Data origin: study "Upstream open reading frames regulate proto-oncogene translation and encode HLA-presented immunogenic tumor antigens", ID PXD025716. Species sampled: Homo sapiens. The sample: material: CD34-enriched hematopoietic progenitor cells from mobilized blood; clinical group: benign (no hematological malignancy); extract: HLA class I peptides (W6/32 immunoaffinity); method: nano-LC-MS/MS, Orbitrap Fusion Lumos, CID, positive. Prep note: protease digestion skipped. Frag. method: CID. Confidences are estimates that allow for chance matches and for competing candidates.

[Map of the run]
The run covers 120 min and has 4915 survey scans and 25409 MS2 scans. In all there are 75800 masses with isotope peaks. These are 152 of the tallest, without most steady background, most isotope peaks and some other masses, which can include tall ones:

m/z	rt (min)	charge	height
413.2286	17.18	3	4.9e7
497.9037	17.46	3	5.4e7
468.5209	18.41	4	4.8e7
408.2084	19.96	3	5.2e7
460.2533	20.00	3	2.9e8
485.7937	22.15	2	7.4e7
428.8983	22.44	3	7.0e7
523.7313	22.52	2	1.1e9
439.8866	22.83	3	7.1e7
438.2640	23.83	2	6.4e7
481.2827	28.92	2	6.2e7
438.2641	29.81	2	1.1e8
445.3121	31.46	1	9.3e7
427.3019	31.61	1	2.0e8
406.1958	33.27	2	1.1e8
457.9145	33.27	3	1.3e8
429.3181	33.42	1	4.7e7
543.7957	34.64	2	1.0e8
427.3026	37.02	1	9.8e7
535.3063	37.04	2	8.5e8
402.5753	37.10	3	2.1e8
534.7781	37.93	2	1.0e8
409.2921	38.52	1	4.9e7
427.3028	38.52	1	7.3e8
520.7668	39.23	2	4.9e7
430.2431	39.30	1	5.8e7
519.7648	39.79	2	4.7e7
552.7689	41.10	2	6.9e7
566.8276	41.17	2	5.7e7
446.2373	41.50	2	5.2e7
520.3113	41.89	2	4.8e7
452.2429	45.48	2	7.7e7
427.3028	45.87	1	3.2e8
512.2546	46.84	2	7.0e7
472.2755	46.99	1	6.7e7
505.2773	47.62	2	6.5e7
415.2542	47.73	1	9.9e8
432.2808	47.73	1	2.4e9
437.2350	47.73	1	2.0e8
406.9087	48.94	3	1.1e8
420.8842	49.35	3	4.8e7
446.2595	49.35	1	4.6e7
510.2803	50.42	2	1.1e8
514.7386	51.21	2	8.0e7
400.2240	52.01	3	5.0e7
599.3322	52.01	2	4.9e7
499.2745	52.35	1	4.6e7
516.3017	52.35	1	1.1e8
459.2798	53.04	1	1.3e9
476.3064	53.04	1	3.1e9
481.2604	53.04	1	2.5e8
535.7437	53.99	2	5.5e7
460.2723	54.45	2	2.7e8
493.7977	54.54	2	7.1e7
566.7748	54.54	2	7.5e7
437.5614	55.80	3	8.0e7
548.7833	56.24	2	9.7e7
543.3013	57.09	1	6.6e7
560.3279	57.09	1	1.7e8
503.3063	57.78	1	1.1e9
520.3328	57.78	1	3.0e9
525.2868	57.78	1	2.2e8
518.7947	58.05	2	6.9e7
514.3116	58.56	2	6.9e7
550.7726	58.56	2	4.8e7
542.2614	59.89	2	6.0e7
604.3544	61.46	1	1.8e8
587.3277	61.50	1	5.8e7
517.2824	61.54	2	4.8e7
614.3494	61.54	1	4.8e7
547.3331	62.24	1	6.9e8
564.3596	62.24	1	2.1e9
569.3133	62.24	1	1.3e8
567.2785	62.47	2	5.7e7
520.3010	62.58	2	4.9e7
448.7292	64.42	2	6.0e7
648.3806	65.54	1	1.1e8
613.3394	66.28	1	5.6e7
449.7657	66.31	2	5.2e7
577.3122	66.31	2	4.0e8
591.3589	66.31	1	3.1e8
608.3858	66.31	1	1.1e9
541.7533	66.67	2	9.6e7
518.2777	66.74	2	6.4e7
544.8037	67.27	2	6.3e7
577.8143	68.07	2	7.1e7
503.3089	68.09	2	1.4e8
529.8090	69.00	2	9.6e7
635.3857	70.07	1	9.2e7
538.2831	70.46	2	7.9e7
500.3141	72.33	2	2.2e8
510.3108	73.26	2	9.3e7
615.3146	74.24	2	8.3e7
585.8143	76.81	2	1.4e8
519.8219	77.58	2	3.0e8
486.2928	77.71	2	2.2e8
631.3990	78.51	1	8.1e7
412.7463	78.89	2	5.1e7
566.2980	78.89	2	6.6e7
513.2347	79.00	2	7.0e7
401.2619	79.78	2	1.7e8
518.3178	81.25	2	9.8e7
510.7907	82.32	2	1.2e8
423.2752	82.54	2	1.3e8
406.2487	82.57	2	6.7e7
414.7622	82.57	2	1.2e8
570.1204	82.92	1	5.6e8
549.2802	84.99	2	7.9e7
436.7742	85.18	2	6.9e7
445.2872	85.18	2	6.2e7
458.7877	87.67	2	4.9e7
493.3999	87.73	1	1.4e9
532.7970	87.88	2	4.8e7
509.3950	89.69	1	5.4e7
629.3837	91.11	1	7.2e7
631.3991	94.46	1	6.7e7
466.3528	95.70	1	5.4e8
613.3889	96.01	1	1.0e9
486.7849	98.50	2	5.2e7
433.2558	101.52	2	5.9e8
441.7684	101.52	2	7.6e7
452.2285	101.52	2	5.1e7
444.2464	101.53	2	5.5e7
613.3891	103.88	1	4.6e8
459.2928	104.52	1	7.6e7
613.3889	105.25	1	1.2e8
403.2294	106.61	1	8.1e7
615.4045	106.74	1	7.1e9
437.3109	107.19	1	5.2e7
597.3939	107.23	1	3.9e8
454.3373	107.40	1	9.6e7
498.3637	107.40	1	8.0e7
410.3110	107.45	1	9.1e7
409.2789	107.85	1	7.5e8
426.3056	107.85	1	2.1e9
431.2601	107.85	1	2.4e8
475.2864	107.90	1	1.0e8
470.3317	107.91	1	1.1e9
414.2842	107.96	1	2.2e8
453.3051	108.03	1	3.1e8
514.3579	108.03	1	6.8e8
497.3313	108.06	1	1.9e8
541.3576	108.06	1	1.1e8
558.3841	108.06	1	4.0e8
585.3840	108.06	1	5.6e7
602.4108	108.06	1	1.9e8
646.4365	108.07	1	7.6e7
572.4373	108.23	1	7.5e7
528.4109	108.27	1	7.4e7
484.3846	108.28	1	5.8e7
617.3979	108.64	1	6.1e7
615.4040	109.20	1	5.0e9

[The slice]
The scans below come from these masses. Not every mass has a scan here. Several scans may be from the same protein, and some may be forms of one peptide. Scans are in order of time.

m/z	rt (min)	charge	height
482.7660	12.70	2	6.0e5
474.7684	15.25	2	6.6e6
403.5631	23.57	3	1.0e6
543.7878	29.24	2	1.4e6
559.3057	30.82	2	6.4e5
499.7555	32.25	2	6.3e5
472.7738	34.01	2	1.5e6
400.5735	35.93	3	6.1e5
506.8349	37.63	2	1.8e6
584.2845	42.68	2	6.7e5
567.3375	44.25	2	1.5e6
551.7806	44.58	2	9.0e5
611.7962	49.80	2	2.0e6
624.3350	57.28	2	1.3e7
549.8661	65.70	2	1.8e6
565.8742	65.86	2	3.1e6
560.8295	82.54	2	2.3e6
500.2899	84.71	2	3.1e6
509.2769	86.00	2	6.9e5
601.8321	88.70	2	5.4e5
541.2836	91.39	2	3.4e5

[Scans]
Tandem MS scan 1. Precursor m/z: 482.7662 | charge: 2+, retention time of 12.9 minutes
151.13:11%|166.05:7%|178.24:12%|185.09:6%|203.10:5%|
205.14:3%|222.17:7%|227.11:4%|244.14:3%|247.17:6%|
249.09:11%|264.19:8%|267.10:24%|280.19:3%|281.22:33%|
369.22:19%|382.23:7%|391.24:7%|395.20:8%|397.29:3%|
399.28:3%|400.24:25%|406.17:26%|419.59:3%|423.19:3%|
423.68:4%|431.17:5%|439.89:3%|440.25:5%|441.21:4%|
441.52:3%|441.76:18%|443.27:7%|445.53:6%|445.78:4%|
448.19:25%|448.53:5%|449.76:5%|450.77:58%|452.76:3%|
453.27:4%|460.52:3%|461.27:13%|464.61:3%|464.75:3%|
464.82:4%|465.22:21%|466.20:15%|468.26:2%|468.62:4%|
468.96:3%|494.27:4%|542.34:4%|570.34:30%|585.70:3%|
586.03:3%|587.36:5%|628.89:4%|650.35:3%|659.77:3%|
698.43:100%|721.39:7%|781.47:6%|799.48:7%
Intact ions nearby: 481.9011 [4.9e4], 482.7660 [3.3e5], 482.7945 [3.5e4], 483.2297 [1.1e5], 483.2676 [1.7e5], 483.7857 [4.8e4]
Annotated peaks: {"b7": 698.43, "prec-CH4SO++": 450.77, "b6": 570.34, "b8++": 400.24, "y2": 267.10, "y2-H2O": 249.09, "y3": 395.20, "b8": 799.48, "y1": 166.05, "b8-H2O++": 391.24, "y7": 721.39, "b8-H2O": 781.47, "y2-CH4SO": 203.10, "a6": 542.34, "y4": 494.27, "b2-NH3": 227.11, "b2": 244.14, "y6": 650.35}
Proposed sequence: SRAGVVKTM[+15.9949], 99%

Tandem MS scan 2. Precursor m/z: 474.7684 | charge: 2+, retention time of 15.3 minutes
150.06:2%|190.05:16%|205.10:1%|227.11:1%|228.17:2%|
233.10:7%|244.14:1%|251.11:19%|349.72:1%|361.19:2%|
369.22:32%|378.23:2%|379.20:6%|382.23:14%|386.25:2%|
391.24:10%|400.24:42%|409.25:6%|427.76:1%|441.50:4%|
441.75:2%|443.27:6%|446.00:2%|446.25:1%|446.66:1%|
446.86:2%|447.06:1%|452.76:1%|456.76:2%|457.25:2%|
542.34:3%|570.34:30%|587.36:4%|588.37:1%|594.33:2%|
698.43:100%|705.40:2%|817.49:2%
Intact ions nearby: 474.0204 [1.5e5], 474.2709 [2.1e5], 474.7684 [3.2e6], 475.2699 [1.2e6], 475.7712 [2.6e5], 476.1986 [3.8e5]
Relative to scan 1, the neutral mass is about 16.00 Da lighter. The peaks in common include scan 1's b2, b6, b7 and b8++. Shifted by that mass: scan 1's y1 to 150.06, y2 to 251.11, y3 to 379.20, y7 to 705.40.
Annotated peaks: {"b7": 698.43, "b8++": 400.24, "b6": 570.34, "y2": 251.11, "b8-H2O++": 391.24, "y2-H2O": 233.10, "y3": 379.20, "a6": 542.34, "y1": 150.06, "y7": 705.40, "y3-H2O": 361.19, "int. VK": 228.17, "b2": 244.14, "b7++": 349.72, "b2-NH3": 227.11}
Proposed sequence: SRAGVVKTM, 99%

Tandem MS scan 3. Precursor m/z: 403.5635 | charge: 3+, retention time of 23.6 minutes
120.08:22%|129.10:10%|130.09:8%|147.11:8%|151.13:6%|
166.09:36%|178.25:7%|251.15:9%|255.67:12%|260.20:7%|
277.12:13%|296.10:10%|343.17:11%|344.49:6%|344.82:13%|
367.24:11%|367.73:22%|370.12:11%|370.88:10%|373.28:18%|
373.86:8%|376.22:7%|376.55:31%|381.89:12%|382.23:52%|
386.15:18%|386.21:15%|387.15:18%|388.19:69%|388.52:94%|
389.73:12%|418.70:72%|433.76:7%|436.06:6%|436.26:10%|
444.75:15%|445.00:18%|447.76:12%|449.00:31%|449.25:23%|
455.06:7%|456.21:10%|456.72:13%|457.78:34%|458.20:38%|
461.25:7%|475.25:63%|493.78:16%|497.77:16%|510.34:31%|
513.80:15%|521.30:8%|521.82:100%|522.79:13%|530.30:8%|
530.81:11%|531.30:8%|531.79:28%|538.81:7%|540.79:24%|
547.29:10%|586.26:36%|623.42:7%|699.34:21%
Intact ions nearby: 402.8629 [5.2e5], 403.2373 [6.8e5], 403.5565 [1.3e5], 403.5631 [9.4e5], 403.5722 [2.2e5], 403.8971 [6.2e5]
Annotated peaks: {"b7++": 418.70, "b8++": 475.25, "b4": 458.20, "b5": 586.26, "y4": 510.34, "b9++": 531.79, "y6-NH3++": 367.73, "b6": 699.34, "y3": 373.28, "y4++": 255.67, "b3": 343.17, "y1-H2O": 129.10, "y1": 147.11, "y1-NH3": 130.09, "y2": 260.20, "y5": 623.42, "y7++": 433.76}
Proposed sequence: ARDDQIHILK, 99%

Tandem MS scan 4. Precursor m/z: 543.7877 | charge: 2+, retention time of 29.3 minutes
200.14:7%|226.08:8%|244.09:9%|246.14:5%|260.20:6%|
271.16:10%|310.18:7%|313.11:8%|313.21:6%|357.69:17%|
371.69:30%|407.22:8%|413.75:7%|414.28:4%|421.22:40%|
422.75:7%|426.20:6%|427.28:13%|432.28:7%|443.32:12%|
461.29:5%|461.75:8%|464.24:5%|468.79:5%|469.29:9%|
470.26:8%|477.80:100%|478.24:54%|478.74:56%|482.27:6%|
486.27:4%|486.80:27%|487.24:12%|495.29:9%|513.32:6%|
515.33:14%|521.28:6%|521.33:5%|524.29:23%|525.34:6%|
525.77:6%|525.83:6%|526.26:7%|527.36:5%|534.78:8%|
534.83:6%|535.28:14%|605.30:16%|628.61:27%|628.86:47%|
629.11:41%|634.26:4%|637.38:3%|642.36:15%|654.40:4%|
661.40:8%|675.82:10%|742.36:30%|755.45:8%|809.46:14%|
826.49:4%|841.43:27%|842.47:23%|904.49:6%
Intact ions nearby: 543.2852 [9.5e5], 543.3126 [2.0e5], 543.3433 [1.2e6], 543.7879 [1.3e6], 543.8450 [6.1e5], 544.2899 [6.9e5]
Annotated peaks: {"b8++": 478.24, "b7++": 421.22, "b6++": 371.69, "b6": 742.36, "b7": 841.43, "b5": 605.30, "prec-NH3++": 535.28, "prec-H2O++": 534.78, "y4": 482.27, "y2": 246.14}
Proposed sequence: SRTPYHVNL, 95%

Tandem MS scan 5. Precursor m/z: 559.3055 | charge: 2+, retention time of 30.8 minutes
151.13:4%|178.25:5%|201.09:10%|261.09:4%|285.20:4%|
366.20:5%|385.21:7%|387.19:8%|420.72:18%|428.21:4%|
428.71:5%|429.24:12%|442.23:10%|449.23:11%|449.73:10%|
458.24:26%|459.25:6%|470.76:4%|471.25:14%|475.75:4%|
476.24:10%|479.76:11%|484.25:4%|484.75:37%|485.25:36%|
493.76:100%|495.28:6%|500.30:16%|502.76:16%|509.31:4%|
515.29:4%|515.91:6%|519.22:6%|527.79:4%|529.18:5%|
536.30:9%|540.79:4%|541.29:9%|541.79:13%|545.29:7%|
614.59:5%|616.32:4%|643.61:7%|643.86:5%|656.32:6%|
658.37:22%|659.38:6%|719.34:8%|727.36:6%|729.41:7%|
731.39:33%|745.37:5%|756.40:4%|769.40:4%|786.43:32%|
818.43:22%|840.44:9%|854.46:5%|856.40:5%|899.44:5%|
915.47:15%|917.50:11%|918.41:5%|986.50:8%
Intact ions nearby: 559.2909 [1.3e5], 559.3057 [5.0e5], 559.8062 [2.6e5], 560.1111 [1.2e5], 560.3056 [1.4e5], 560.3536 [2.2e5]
Annotated peaks: {"b8++": 493.76, "b8-H2O++": 484.75, "b8-NH3++": 485.25, "b6": 786.43, "b7++": 458.24, "b5": 658.37, "b7": 915.47, "b7-H2O++": 449.23, "y4-H2O": 442.23, "b7-NH3++": 449.73, "int. EA": 201.09, "b8": 986.50, "b6-NH3++": 385.21, "b4": 545.29, "b2": 285.20, "int. ME": 261.09, "b6-NH3": 769.40}
Proposed sequence: KRMEIQEAI, 99%

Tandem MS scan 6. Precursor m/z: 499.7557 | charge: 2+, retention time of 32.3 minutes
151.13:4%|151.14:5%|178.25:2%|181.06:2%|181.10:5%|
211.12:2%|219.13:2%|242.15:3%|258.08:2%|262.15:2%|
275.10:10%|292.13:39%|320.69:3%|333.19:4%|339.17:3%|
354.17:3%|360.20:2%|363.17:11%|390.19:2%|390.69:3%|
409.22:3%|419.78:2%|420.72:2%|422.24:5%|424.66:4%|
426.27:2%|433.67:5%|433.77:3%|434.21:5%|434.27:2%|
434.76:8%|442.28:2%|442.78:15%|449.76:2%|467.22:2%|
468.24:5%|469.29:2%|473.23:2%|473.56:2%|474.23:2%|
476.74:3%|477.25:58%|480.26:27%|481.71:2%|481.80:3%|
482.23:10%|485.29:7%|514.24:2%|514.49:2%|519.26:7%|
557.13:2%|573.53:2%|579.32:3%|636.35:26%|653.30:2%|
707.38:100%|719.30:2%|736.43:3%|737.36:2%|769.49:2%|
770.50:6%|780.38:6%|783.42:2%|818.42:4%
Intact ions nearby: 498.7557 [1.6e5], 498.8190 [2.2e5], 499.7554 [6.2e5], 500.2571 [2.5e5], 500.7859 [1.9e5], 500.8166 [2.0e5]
Annotated peaks: {"y7": 707.38, "b2": 292.13, "y4": 480.26, "y6": 636.35, "b3": 363.17, "b2-NH3": 275.10, "b5": 519.26, "y8-NH3": 818.42, "y3": 333.19, "y5": 579.32, "y8-H2O++": 409.22, "b7": 737.36, "y2": 262.15}
Proposed sequence: YQAGVFASR, 99%

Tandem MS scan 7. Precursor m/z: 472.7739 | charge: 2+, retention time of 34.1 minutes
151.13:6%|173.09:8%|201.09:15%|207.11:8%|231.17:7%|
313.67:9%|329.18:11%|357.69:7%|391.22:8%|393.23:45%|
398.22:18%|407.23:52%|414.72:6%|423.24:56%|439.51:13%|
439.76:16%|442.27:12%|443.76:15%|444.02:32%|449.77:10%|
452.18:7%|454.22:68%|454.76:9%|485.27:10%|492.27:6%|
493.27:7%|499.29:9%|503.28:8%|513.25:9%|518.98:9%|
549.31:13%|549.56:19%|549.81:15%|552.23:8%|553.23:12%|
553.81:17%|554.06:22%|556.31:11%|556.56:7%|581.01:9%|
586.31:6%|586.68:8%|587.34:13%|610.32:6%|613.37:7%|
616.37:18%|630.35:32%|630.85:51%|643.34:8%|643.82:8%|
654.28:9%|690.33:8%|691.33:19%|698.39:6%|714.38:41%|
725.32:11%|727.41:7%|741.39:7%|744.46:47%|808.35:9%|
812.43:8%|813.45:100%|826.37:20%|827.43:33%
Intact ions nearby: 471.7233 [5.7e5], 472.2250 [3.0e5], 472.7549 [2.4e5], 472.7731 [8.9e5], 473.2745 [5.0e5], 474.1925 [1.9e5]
Annotated peaks: {"b9": 813.45, "b9++": 407.23, "y8": 744.46, "b8": 714.38, "y7": 616.37, "b9-H2O++": 398.22, "b2": 201.09, "b4": 442.27, "b6": 556.31, "b3": 329.18, "y6-H2O": 485.27, "b5": 499.29, "y6": 503.28, "b7": 643.34, "a2": 173.09, "y2": 231.17, "b8++": 357.69}
Proposed sequence: AEKLGGSAVI, 99%

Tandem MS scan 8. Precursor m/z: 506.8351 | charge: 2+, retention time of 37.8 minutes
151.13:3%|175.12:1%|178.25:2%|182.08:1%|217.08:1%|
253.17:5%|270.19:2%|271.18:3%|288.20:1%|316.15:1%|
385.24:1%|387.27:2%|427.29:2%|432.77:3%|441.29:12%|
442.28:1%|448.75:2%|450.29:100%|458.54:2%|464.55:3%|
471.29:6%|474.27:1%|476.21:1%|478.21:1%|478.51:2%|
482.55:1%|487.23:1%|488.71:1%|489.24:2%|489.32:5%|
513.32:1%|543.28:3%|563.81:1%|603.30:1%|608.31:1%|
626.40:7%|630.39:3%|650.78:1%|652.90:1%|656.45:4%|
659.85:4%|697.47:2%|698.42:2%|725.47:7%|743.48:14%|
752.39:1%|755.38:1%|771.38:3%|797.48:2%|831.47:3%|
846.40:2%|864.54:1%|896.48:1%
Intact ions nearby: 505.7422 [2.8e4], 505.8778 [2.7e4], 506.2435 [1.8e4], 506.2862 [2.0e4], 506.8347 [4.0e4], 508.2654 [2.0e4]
Annotated peaks: -
Proposed sequence: unassigned
A peptide near this m/z would explain some peaks: LRSGVIVRL [z=2] - b2 270.19, y2 288.20, y3 387.27, b5 513.32, b6 626.40, y6 656.45, b7 725.47, y7 743.48

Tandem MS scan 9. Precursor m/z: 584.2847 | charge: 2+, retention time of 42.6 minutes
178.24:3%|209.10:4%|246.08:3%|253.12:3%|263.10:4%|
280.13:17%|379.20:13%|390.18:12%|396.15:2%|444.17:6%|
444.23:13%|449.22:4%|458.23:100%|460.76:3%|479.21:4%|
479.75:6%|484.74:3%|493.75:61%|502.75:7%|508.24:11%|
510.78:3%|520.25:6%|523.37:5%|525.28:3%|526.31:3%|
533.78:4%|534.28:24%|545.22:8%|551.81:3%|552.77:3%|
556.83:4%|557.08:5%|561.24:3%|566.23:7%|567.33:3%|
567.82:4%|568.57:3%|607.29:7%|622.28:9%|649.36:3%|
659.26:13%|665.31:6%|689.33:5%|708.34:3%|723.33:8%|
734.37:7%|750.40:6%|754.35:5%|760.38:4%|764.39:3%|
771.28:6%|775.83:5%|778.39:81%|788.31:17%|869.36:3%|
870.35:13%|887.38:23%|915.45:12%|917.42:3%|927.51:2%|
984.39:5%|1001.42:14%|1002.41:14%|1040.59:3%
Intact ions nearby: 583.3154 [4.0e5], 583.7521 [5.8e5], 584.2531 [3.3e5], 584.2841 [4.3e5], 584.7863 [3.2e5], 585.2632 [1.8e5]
Annotated peaks: {"b7++": 458.23, "b6": 778.39, "b8++": 493.75, "b7": 915.45, "y3": 390.18, "a6": 750.40, "b5": 665.31, "int. HA": 209.10, "b7-H2O++": 449.22, "b6-H2O": 760.38, "y2": 253.12, "b8-H2O++": 484.74}
Proposed sequence: REMFTIHAY, 95%
Likely also present: AENETNEVNF [z=2] - y2 280.13, y3 379.20, b4 444.17, y4 508.24, b5 545.22, y5 622.28, b6 659.26, y6 723.33, b7 788.31, b8 887.38, b9 1001.42

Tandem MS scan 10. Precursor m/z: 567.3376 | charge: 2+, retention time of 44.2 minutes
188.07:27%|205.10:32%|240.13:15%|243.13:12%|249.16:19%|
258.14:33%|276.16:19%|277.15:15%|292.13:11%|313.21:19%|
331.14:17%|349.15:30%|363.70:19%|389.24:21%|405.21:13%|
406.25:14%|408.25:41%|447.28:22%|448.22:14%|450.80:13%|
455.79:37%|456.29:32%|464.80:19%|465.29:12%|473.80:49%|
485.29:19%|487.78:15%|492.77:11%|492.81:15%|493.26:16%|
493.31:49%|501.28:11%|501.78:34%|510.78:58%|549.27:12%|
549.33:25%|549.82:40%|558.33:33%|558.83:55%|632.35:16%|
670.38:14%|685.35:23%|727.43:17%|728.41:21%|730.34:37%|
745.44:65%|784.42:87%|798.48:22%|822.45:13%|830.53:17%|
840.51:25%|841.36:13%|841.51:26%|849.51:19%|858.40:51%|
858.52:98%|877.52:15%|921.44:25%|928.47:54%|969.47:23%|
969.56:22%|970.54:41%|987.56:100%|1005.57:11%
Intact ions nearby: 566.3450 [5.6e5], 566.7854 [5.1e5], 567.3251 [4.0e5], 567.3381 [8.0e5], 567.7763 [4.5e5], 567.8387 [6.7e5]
Annotated peaks: {"b8": 987.56, "b7": 858.52, "b6": 745.44, "prec-NH3++": 558.83, "b8-NH3": 970.54, "prec-H2O++": 558.33, "y2-H2O": 258.14, "b7-H2O 13C": 841.51, "b7-H2O": 840.51, "b8-H2O": 969.56, "b6-NH3": 728.41, "y3": 389.24, "y7": 849.51, "y2": 276.16, "b4": 485.29, "b6-H2O": 727.43, "a7": 830.53, "b5": 632.35}
Proposed sequence: QRLSFLLEK, 99%

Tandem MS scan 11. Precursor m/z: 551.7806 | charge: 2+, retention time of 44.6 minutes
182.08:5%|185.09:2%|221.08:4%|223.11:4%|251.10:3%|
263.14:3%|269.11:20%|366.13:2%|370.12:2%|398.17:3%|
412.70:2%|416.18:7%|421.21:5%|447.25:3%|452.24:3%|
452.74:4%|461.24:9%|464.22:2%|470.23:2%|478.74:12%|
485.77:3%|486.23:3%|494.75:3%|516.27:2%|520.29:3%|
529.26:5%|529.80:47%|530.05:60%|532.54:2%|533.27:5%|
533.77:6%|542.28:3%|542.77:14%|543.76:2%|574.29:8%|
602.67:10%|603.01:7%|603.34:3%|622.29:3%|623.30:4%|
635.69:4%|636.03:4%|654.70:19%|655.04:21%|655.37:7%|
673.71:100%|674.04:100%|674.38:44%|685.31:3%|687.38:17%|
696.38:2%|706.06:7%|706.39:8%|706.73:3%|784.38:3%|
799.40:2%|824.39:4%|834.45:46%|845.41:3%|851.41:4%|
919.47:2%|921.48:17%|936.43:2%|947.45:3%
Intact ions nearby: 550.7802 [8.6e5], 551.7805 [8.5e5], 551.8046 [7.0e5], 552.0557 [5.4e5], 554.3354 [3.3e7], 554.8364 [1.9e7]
Annotated peaks: {"b7": 834.45, "y2": 269.11, "b8": 921.48, "b6": 687.38, "prec-H2O++": 542.77, "b8++": 461.24, "b5": 574.29, "y3": 416.18, "y1": 182.08, "y4": 529.26, "b8-NH3++": 452.74, "b8-H2O++": 452.24, "y7": 845.41, "y2-H2O": 251.10, "y3-H2O": 398.17}
Proposed sequence: TRTSQLFSY, 99%

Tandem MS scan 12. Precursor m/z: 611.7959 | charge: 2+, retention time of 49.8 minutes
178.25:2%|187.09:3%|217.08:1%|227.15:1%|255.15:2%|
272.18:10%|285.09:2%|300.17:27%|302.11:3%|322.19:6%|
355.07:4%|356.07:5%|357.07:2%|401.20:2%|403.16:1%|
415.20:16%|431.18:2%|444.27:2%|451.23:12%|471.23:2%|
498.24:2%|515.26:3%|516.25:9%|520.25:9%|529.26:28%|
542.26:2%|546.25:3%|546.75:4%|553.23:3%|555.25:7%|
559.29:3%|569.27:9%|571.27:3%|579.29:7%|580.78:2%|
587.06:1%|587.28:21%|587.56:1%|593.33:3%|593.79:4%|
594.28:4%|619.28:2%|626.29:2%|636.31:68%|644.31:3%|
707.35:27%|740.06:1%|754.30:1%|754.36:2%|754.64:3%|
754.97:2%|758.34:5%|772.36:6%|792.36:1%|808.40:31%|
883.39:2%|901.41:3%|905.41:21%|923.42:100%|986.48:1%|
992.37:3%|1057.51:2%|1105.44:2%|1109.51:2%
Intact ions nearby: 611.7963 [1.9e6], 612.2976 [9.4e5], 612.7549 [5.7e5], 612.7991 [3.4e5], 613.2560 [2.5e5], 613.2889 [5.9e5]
Annotated peaks: {"y8": 923.42, "y5": 636.31, "y7": 808.40, "b9++": 529.26, "b2": 300.17, "y6": 707.35, "b5": 587.28, "y8-H2O": 905.41, "b3": 415.20, "y3": 451.23, "a2": 272.18, "b4": 516.25, "b9-H2O++": 520.25, "b5-H2O": 569.27, "y9++": 555.25, "y4": 579.29, "b7": 772.36, "y2": 322.19, "y9-NH3++": 546.75, "y9-H2O++": 546.25, "b8": 901.41, "int. WD": 302.11, "a5": 559.29, "b6": 644.31, "y9": 1109.51, "b4-H2O": 498.24, "int. GQER": 471.23, "y5-NH3": 619.28, "b9": 1057.51, "b7-H2O": 754.36, "b6-H2O": 626.29, "b8-H2O": 883.39, "int. DT": 217.08, "int. WDT": 403.16}
Proposed sequence: IWDTAGQERF, 50% or LWDTAGQERF, 50%
These differ only by I and L, which have the same mass.

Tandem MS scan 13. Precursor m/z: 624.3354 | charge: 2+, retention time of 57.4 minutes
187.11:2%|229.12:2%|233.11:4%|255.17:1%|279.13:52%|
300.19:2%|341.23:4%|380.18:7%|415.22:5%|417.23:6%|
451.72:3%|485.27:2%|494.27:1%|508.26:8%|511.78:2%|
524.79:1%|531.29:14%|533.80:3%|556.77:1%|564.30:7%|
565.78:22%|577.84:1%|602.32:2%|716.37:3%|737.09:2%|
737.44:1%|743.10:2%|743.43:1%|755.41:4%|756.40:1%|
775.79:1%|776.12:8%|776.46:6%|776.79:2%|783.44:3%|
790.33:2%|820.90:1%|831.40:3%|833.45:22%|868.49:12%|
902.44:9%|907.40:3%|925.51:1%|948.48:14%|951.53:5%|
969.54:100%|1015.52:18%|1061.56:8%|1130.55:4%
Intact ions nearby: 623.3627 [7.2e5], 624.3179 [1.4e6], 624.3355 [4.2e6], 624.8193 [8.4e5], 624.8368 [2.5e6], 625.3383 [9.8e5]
Annotated peaks: {"b9": 969.54, "y2": 279.13, "y7": 833.45, "y9++": 531.29, "y8": 948.48, "b8": 868.49, "y9": 1061.56, "y3": 380.18, "y7++": 417.23, "b4": 415.22, "b9-H2O": 951.53, "b7": 755.41, "b10++": 533.80, "b9++": 485.27, "b3": 300.19, "b2": 187.11, "int. ID": 229.12, "b10-H2O++": 524.79}
Proposed sequence: SVIDPSRITPY, 99%
Likely also present: RLAPDYDALDV [z=2] - y2 233.11, b3 341.23, b6 716.37, b7 831.40, b8 902.44, y8 907.40, b9 1015.52, b10 1130.55

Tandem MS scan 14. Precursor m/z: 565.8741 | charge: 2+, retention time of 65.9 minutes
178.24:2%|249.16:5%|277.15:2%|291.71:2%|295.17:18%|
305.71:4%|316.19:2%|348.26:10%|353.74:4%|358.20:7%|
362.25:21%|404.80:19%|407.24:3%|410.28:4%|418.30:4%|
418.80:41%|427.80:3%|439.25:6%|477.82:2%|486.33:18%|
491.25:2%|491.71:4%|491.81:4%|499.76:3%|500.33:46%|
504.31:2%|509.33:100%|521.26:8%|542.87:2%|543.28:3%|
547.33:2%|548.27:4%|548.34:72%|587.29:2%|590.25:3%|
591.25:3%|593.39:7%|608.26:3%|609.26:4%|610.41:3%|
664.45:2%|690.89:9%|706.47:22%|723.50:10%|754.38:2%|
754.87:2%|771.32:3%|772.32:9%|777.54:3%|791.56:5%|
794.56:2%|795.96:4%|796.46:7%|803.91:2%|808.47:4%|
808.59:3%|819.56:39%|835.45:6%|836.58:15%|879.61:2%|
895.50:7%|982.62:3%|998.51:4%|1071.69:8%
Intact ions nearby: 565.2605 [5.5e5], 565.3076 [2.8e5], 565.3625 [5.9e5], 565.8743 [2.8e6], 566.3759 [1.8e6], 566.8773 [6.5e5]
Annotated peaks: {"b8++": 500.33, "b7++": 418.80, "b7-NH3": 819.56, "b6-NH3": 706.47, "b6++": 362.25, "y2": 295.17, "b7": 836.58, "b6": 723.50, "b5-NH3": 593.39, "b7-NH3++": 410.28, "b5++": 305.71, "b8-NH3++": 491.81, "b6-NH3++": 353.74, "b5": 610.41, "a7": 808.59, "b8-NH3": 982.62, "y2-H2O": 277.15}
Proposed sequence: RRLLALIYL, 99%

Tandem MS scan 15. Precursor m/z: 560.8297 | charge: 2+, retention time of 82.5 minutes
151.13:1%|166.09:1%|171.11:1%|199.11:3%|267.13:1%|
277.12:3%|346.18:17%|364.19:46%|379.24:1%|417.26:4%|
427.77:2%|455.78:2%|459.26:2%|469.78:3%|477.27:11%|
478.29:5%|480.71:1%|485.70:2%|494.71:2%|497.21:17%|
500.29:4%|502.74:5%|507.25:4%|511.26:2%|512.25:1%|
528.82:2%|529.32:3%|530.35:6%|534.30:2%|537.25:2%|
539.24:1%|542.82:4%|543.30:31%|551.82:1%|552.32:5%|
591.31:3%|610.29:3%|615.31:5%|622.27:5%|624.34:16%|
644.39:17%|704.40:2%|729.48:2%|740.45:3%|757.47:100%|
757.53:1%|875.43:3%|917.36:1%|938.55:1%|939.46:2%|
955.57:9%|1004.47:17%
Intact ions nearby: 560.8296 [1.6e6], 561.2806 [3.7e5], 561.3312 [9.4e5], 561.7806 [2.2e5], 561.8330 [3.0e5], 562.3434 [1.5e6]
Annotated peaks: {"b6": 757.47, "y3": 364.19, "y3-H2O": 346.18, "b5": 644.39, "y4": 477.27, "b8": 955.57, "b4": 530.35, "b8++": 478.29, "b3": 417.26, "int. PT": 199.11, "b6-NH3": 740.45, "y5": 591.31, "b8-NH3++": 469.78, "y6": 704.40, "a6": 729.48, "b7++": 427.77, "y4-H2O": 459.26, "b6++": 379.24, "prec-H2O++": 551.82, "y2": 267.13, "b8-NH3": 938.55, "y1": 166.09, "int. PT-CO": 171.11}
Proposed sequence: RFILNLPTF, 99%
Likely also present: TLWVDPYEV [z=2] - b4 500.29, y4 507.25, b5 615.31, y5 622.27, b7 875.43, b8 1004.47

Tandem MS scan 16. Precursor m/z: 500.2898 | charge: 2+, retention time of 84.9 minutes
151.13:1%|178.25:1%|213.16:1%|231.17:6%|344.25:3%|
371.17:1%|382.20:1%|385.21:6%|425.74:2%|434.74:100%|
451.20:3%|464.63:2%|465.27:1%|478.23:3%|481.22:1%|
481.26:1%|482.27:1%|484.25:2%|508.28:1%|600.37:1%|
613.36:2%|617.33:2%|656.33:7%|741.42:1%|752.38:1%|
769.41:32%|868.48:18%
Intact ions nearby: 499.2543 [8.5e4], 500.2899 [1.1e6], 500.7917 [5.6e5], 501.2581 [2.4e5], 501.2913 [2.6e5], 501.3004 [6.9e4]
Annotated peaks: {"b8++": 434.74, "b7": 769.41, "b8": 868.48, "b6": 656.33, "b7++": 385.21, "y2": 231.17, "y3": 344.25, "b8-H2O++": 425.74, "y2-H2O": 213.16, "a7": 741.42, "b7-NH3": 752.38}
Proposed sequence: PSDVKELVL, 75% or SHRFQLVI, 10% or ELGDQLLVL, 10%
More than one peptide fits the precursor and some of the fragments.

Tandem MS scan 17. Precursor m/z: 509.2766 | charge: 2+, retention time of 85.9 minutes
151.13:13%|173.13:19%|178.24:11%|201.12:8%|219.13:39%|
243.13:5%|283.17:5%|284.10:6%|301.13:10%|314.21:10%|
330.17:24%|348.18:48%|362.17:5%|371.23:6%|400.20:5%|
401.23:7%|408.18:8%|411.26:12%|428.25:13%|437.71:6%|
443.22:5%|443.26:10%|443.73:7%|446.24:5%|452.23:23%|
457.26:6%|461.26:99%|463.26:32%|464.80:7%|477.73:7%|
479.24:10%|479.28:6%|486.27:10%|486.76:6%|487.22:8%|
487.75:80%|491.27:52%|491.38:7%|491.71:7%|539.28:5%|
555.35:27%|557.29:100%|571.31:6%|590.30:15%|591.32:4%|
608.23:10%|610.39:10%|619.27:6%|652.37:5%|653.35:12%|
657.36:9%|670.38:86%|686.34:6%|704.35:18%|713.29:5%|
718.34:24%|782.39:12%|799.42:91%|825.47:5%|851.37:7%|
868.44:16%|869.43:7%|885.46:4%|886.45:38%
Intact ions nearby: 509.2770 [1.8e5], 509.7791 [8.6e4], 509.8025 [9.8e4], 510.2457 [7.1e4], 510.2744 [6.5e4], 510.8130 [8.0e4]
Annotated peaks: {"b5": 557.29, "y4": 461.26, "b7": 799.42, "b6": 670.38, "y3": 348.18, "y2": 219.13, "b8": 886.45, "y3-H2O": 330.17, "a2": 173.13, "y6": 704.35, "b8-H2O": 868.44, "y5": 590.30, "b4": 428.25, "b6-NH3": 653.35, "b7-NH3": 782.39, "b3": 314.21, "b2": 201.12, "b8-NH3": 869.43, "y6-H2O": 686.34, "int. EI": 243.13, "b5-H2O": 539.28, "b6-H2O": 652.37}
Proposed sequence: SLLNEIESI, 99%

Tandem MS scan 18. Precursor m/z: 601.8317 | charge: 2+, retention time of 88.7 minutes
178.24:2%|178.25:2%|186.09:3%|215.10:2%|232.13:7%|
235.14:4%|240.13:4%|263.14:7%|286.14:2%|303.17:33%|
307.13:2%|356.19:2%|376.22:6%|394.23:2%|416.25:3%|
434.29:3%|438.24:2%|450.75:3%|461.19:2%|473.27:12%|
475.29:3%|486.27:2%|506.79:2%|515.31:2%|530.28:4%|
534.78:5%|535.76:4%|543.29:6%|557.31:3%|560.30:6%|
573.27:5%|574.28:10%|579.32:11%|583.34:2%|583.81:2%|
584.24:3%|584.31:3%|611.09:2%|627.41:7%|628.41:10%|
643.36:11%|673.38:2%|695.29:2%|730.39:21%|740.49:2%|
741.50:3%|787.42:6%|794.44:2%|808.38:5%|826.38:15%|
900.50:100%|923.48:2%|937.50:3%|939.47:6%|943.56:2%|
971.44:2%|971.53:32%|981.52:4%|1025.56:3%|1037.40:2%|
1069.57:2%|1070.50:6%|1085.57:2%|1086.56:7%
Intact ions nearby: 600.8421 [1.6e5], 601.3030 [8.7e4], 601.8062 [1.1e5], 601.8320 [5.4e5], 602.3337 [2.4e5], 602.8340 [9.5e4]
Annotated peaks: {"b8": 900.50, "y3": 303.17, "b9": 971.53, "b6": 730.39, "y5": 473.27, "b5": 643.36, "y2": 232.13, "b10++": 543.29, "y6": 560.30, "b7": 787.42, "b10-NH3++": 534.78, "b4": 530.28, "b8++": 450.75, "int. AN": 186.09, "y4": 416.25, "y3-NH3": 286.14, "y10++": 515.31, "y10-NH3++": 506.79, "y2-NH3": 215.10, "y7": 673.38, "b9++": 486.27, "int. GLAN": 356.19, "b10": 1085.57}
Proposed sequence: [+42.0106]-MLSRLSGLANV, 99%

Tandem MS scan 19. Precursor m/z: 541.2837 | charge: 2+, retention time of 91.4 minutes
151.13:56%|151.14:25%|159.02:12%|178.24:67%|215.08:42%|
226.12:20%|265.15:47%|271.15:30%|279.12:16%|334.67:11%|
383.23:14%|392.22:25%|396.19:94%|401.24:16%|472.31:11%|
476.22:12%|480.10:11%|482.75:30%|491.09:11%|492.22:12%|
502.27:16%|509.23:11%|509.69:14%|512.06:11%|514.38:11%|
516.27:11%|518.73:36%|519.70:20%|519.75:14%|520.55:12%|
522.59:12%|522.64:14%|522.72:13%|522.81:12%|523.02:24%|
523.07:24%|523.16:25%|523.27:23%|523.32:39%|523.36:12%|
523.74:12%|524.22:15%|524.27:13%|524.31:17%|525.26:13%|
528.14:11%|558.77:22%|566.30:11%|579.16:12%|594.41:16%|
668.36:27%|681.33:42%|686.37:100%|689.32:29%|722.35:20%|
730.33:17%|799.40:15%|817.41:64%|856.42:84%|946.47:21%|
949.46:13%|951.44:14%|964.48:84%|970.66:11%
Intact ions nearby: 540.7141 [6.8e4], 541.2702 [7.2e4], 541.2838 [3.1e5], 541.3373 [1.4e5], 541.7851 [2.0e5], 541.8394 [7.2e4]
Annotated peaks: {"b7": 686.37, "y3": 396.19, "b9": 964.48, "b8": 817.41, "y2": 265.15, "y6": 681.33, "b7-H2O": 668.36, "b9-H2O": 946.47, "b4": 401.24, "b8-H2O": 799.40, "b4-H2O": 383.23, "y5": 566.30, "b5": 516.27}
Proposed sequence: SLTVDGIMFV, 99%

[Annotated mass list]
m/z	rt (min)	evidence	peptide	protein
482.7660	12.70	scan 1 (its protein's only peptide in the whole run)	SRAGVVKTM[+15.9949]	FOS (rests on one peptide)
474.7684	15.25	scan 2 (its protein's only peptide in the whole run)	SRAGVVKTM	FOS (rests on one peptide)
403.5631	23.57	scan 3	ARDDQIHILK	ALOX5
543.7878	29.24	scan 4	SRTPYHVNL	PSMB2
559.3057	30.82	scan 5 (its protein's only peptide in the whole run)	KRMEIQEAI	SMARCD2 (rests on one peptide)
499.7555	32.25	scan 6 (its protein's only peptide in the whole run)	YQAGVFASR	CLN3 (rests on one peptide)
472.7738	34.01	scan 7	AEKLGGSAVI	CFL1
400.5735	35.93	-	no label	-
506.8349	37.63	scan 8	no label	-
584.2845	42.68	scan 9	REMFTIHAY	SIN3A (or a close relative)
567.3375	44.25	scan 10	QRLSFLLEK	CCNI
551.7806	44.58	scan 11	TRTSQLFSY	LRRK2
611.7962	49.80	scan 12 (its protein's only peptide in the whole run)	IWDTAGQERF (I or L uncertain)	RAB27A (or a close relative) (rests on one peptide)
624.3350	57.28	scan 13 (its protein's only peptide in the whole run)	SVIDPSRITPY	CARD9 (rests on one peptide)
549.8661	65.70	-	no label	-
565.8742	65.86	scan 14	RRLLALIYL	GOLPH3
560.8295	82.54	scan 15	RFILNLPTF	PSMB2
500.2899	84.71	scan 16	PSDVKELVL (uncertain)	-
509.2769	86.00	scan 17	SLLNEIESI	SIN3A
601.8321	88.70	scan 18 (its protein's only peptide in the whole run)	[+42.0106]-MLSRLSGLANV	GOLGB1 (rests on one peptide)
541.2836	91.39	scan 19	SLTVDGIMFV	DHX38

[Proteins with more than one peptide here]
- Scans 4 and 15: 2 peptides of Proteasome subunit beta type-2 (PSMB2, P49721). These scans cover residues 94-102 and 170-178 of its 201 residues.
- Scans 9 and 17: 2 peptides of Paired amphipathic helix protein Sin3a (SIN3A, Q96ST3). These scans cover residues 748-756 and 984-992 of its 1273 residues. 1 of the peptides could also come from a close relative.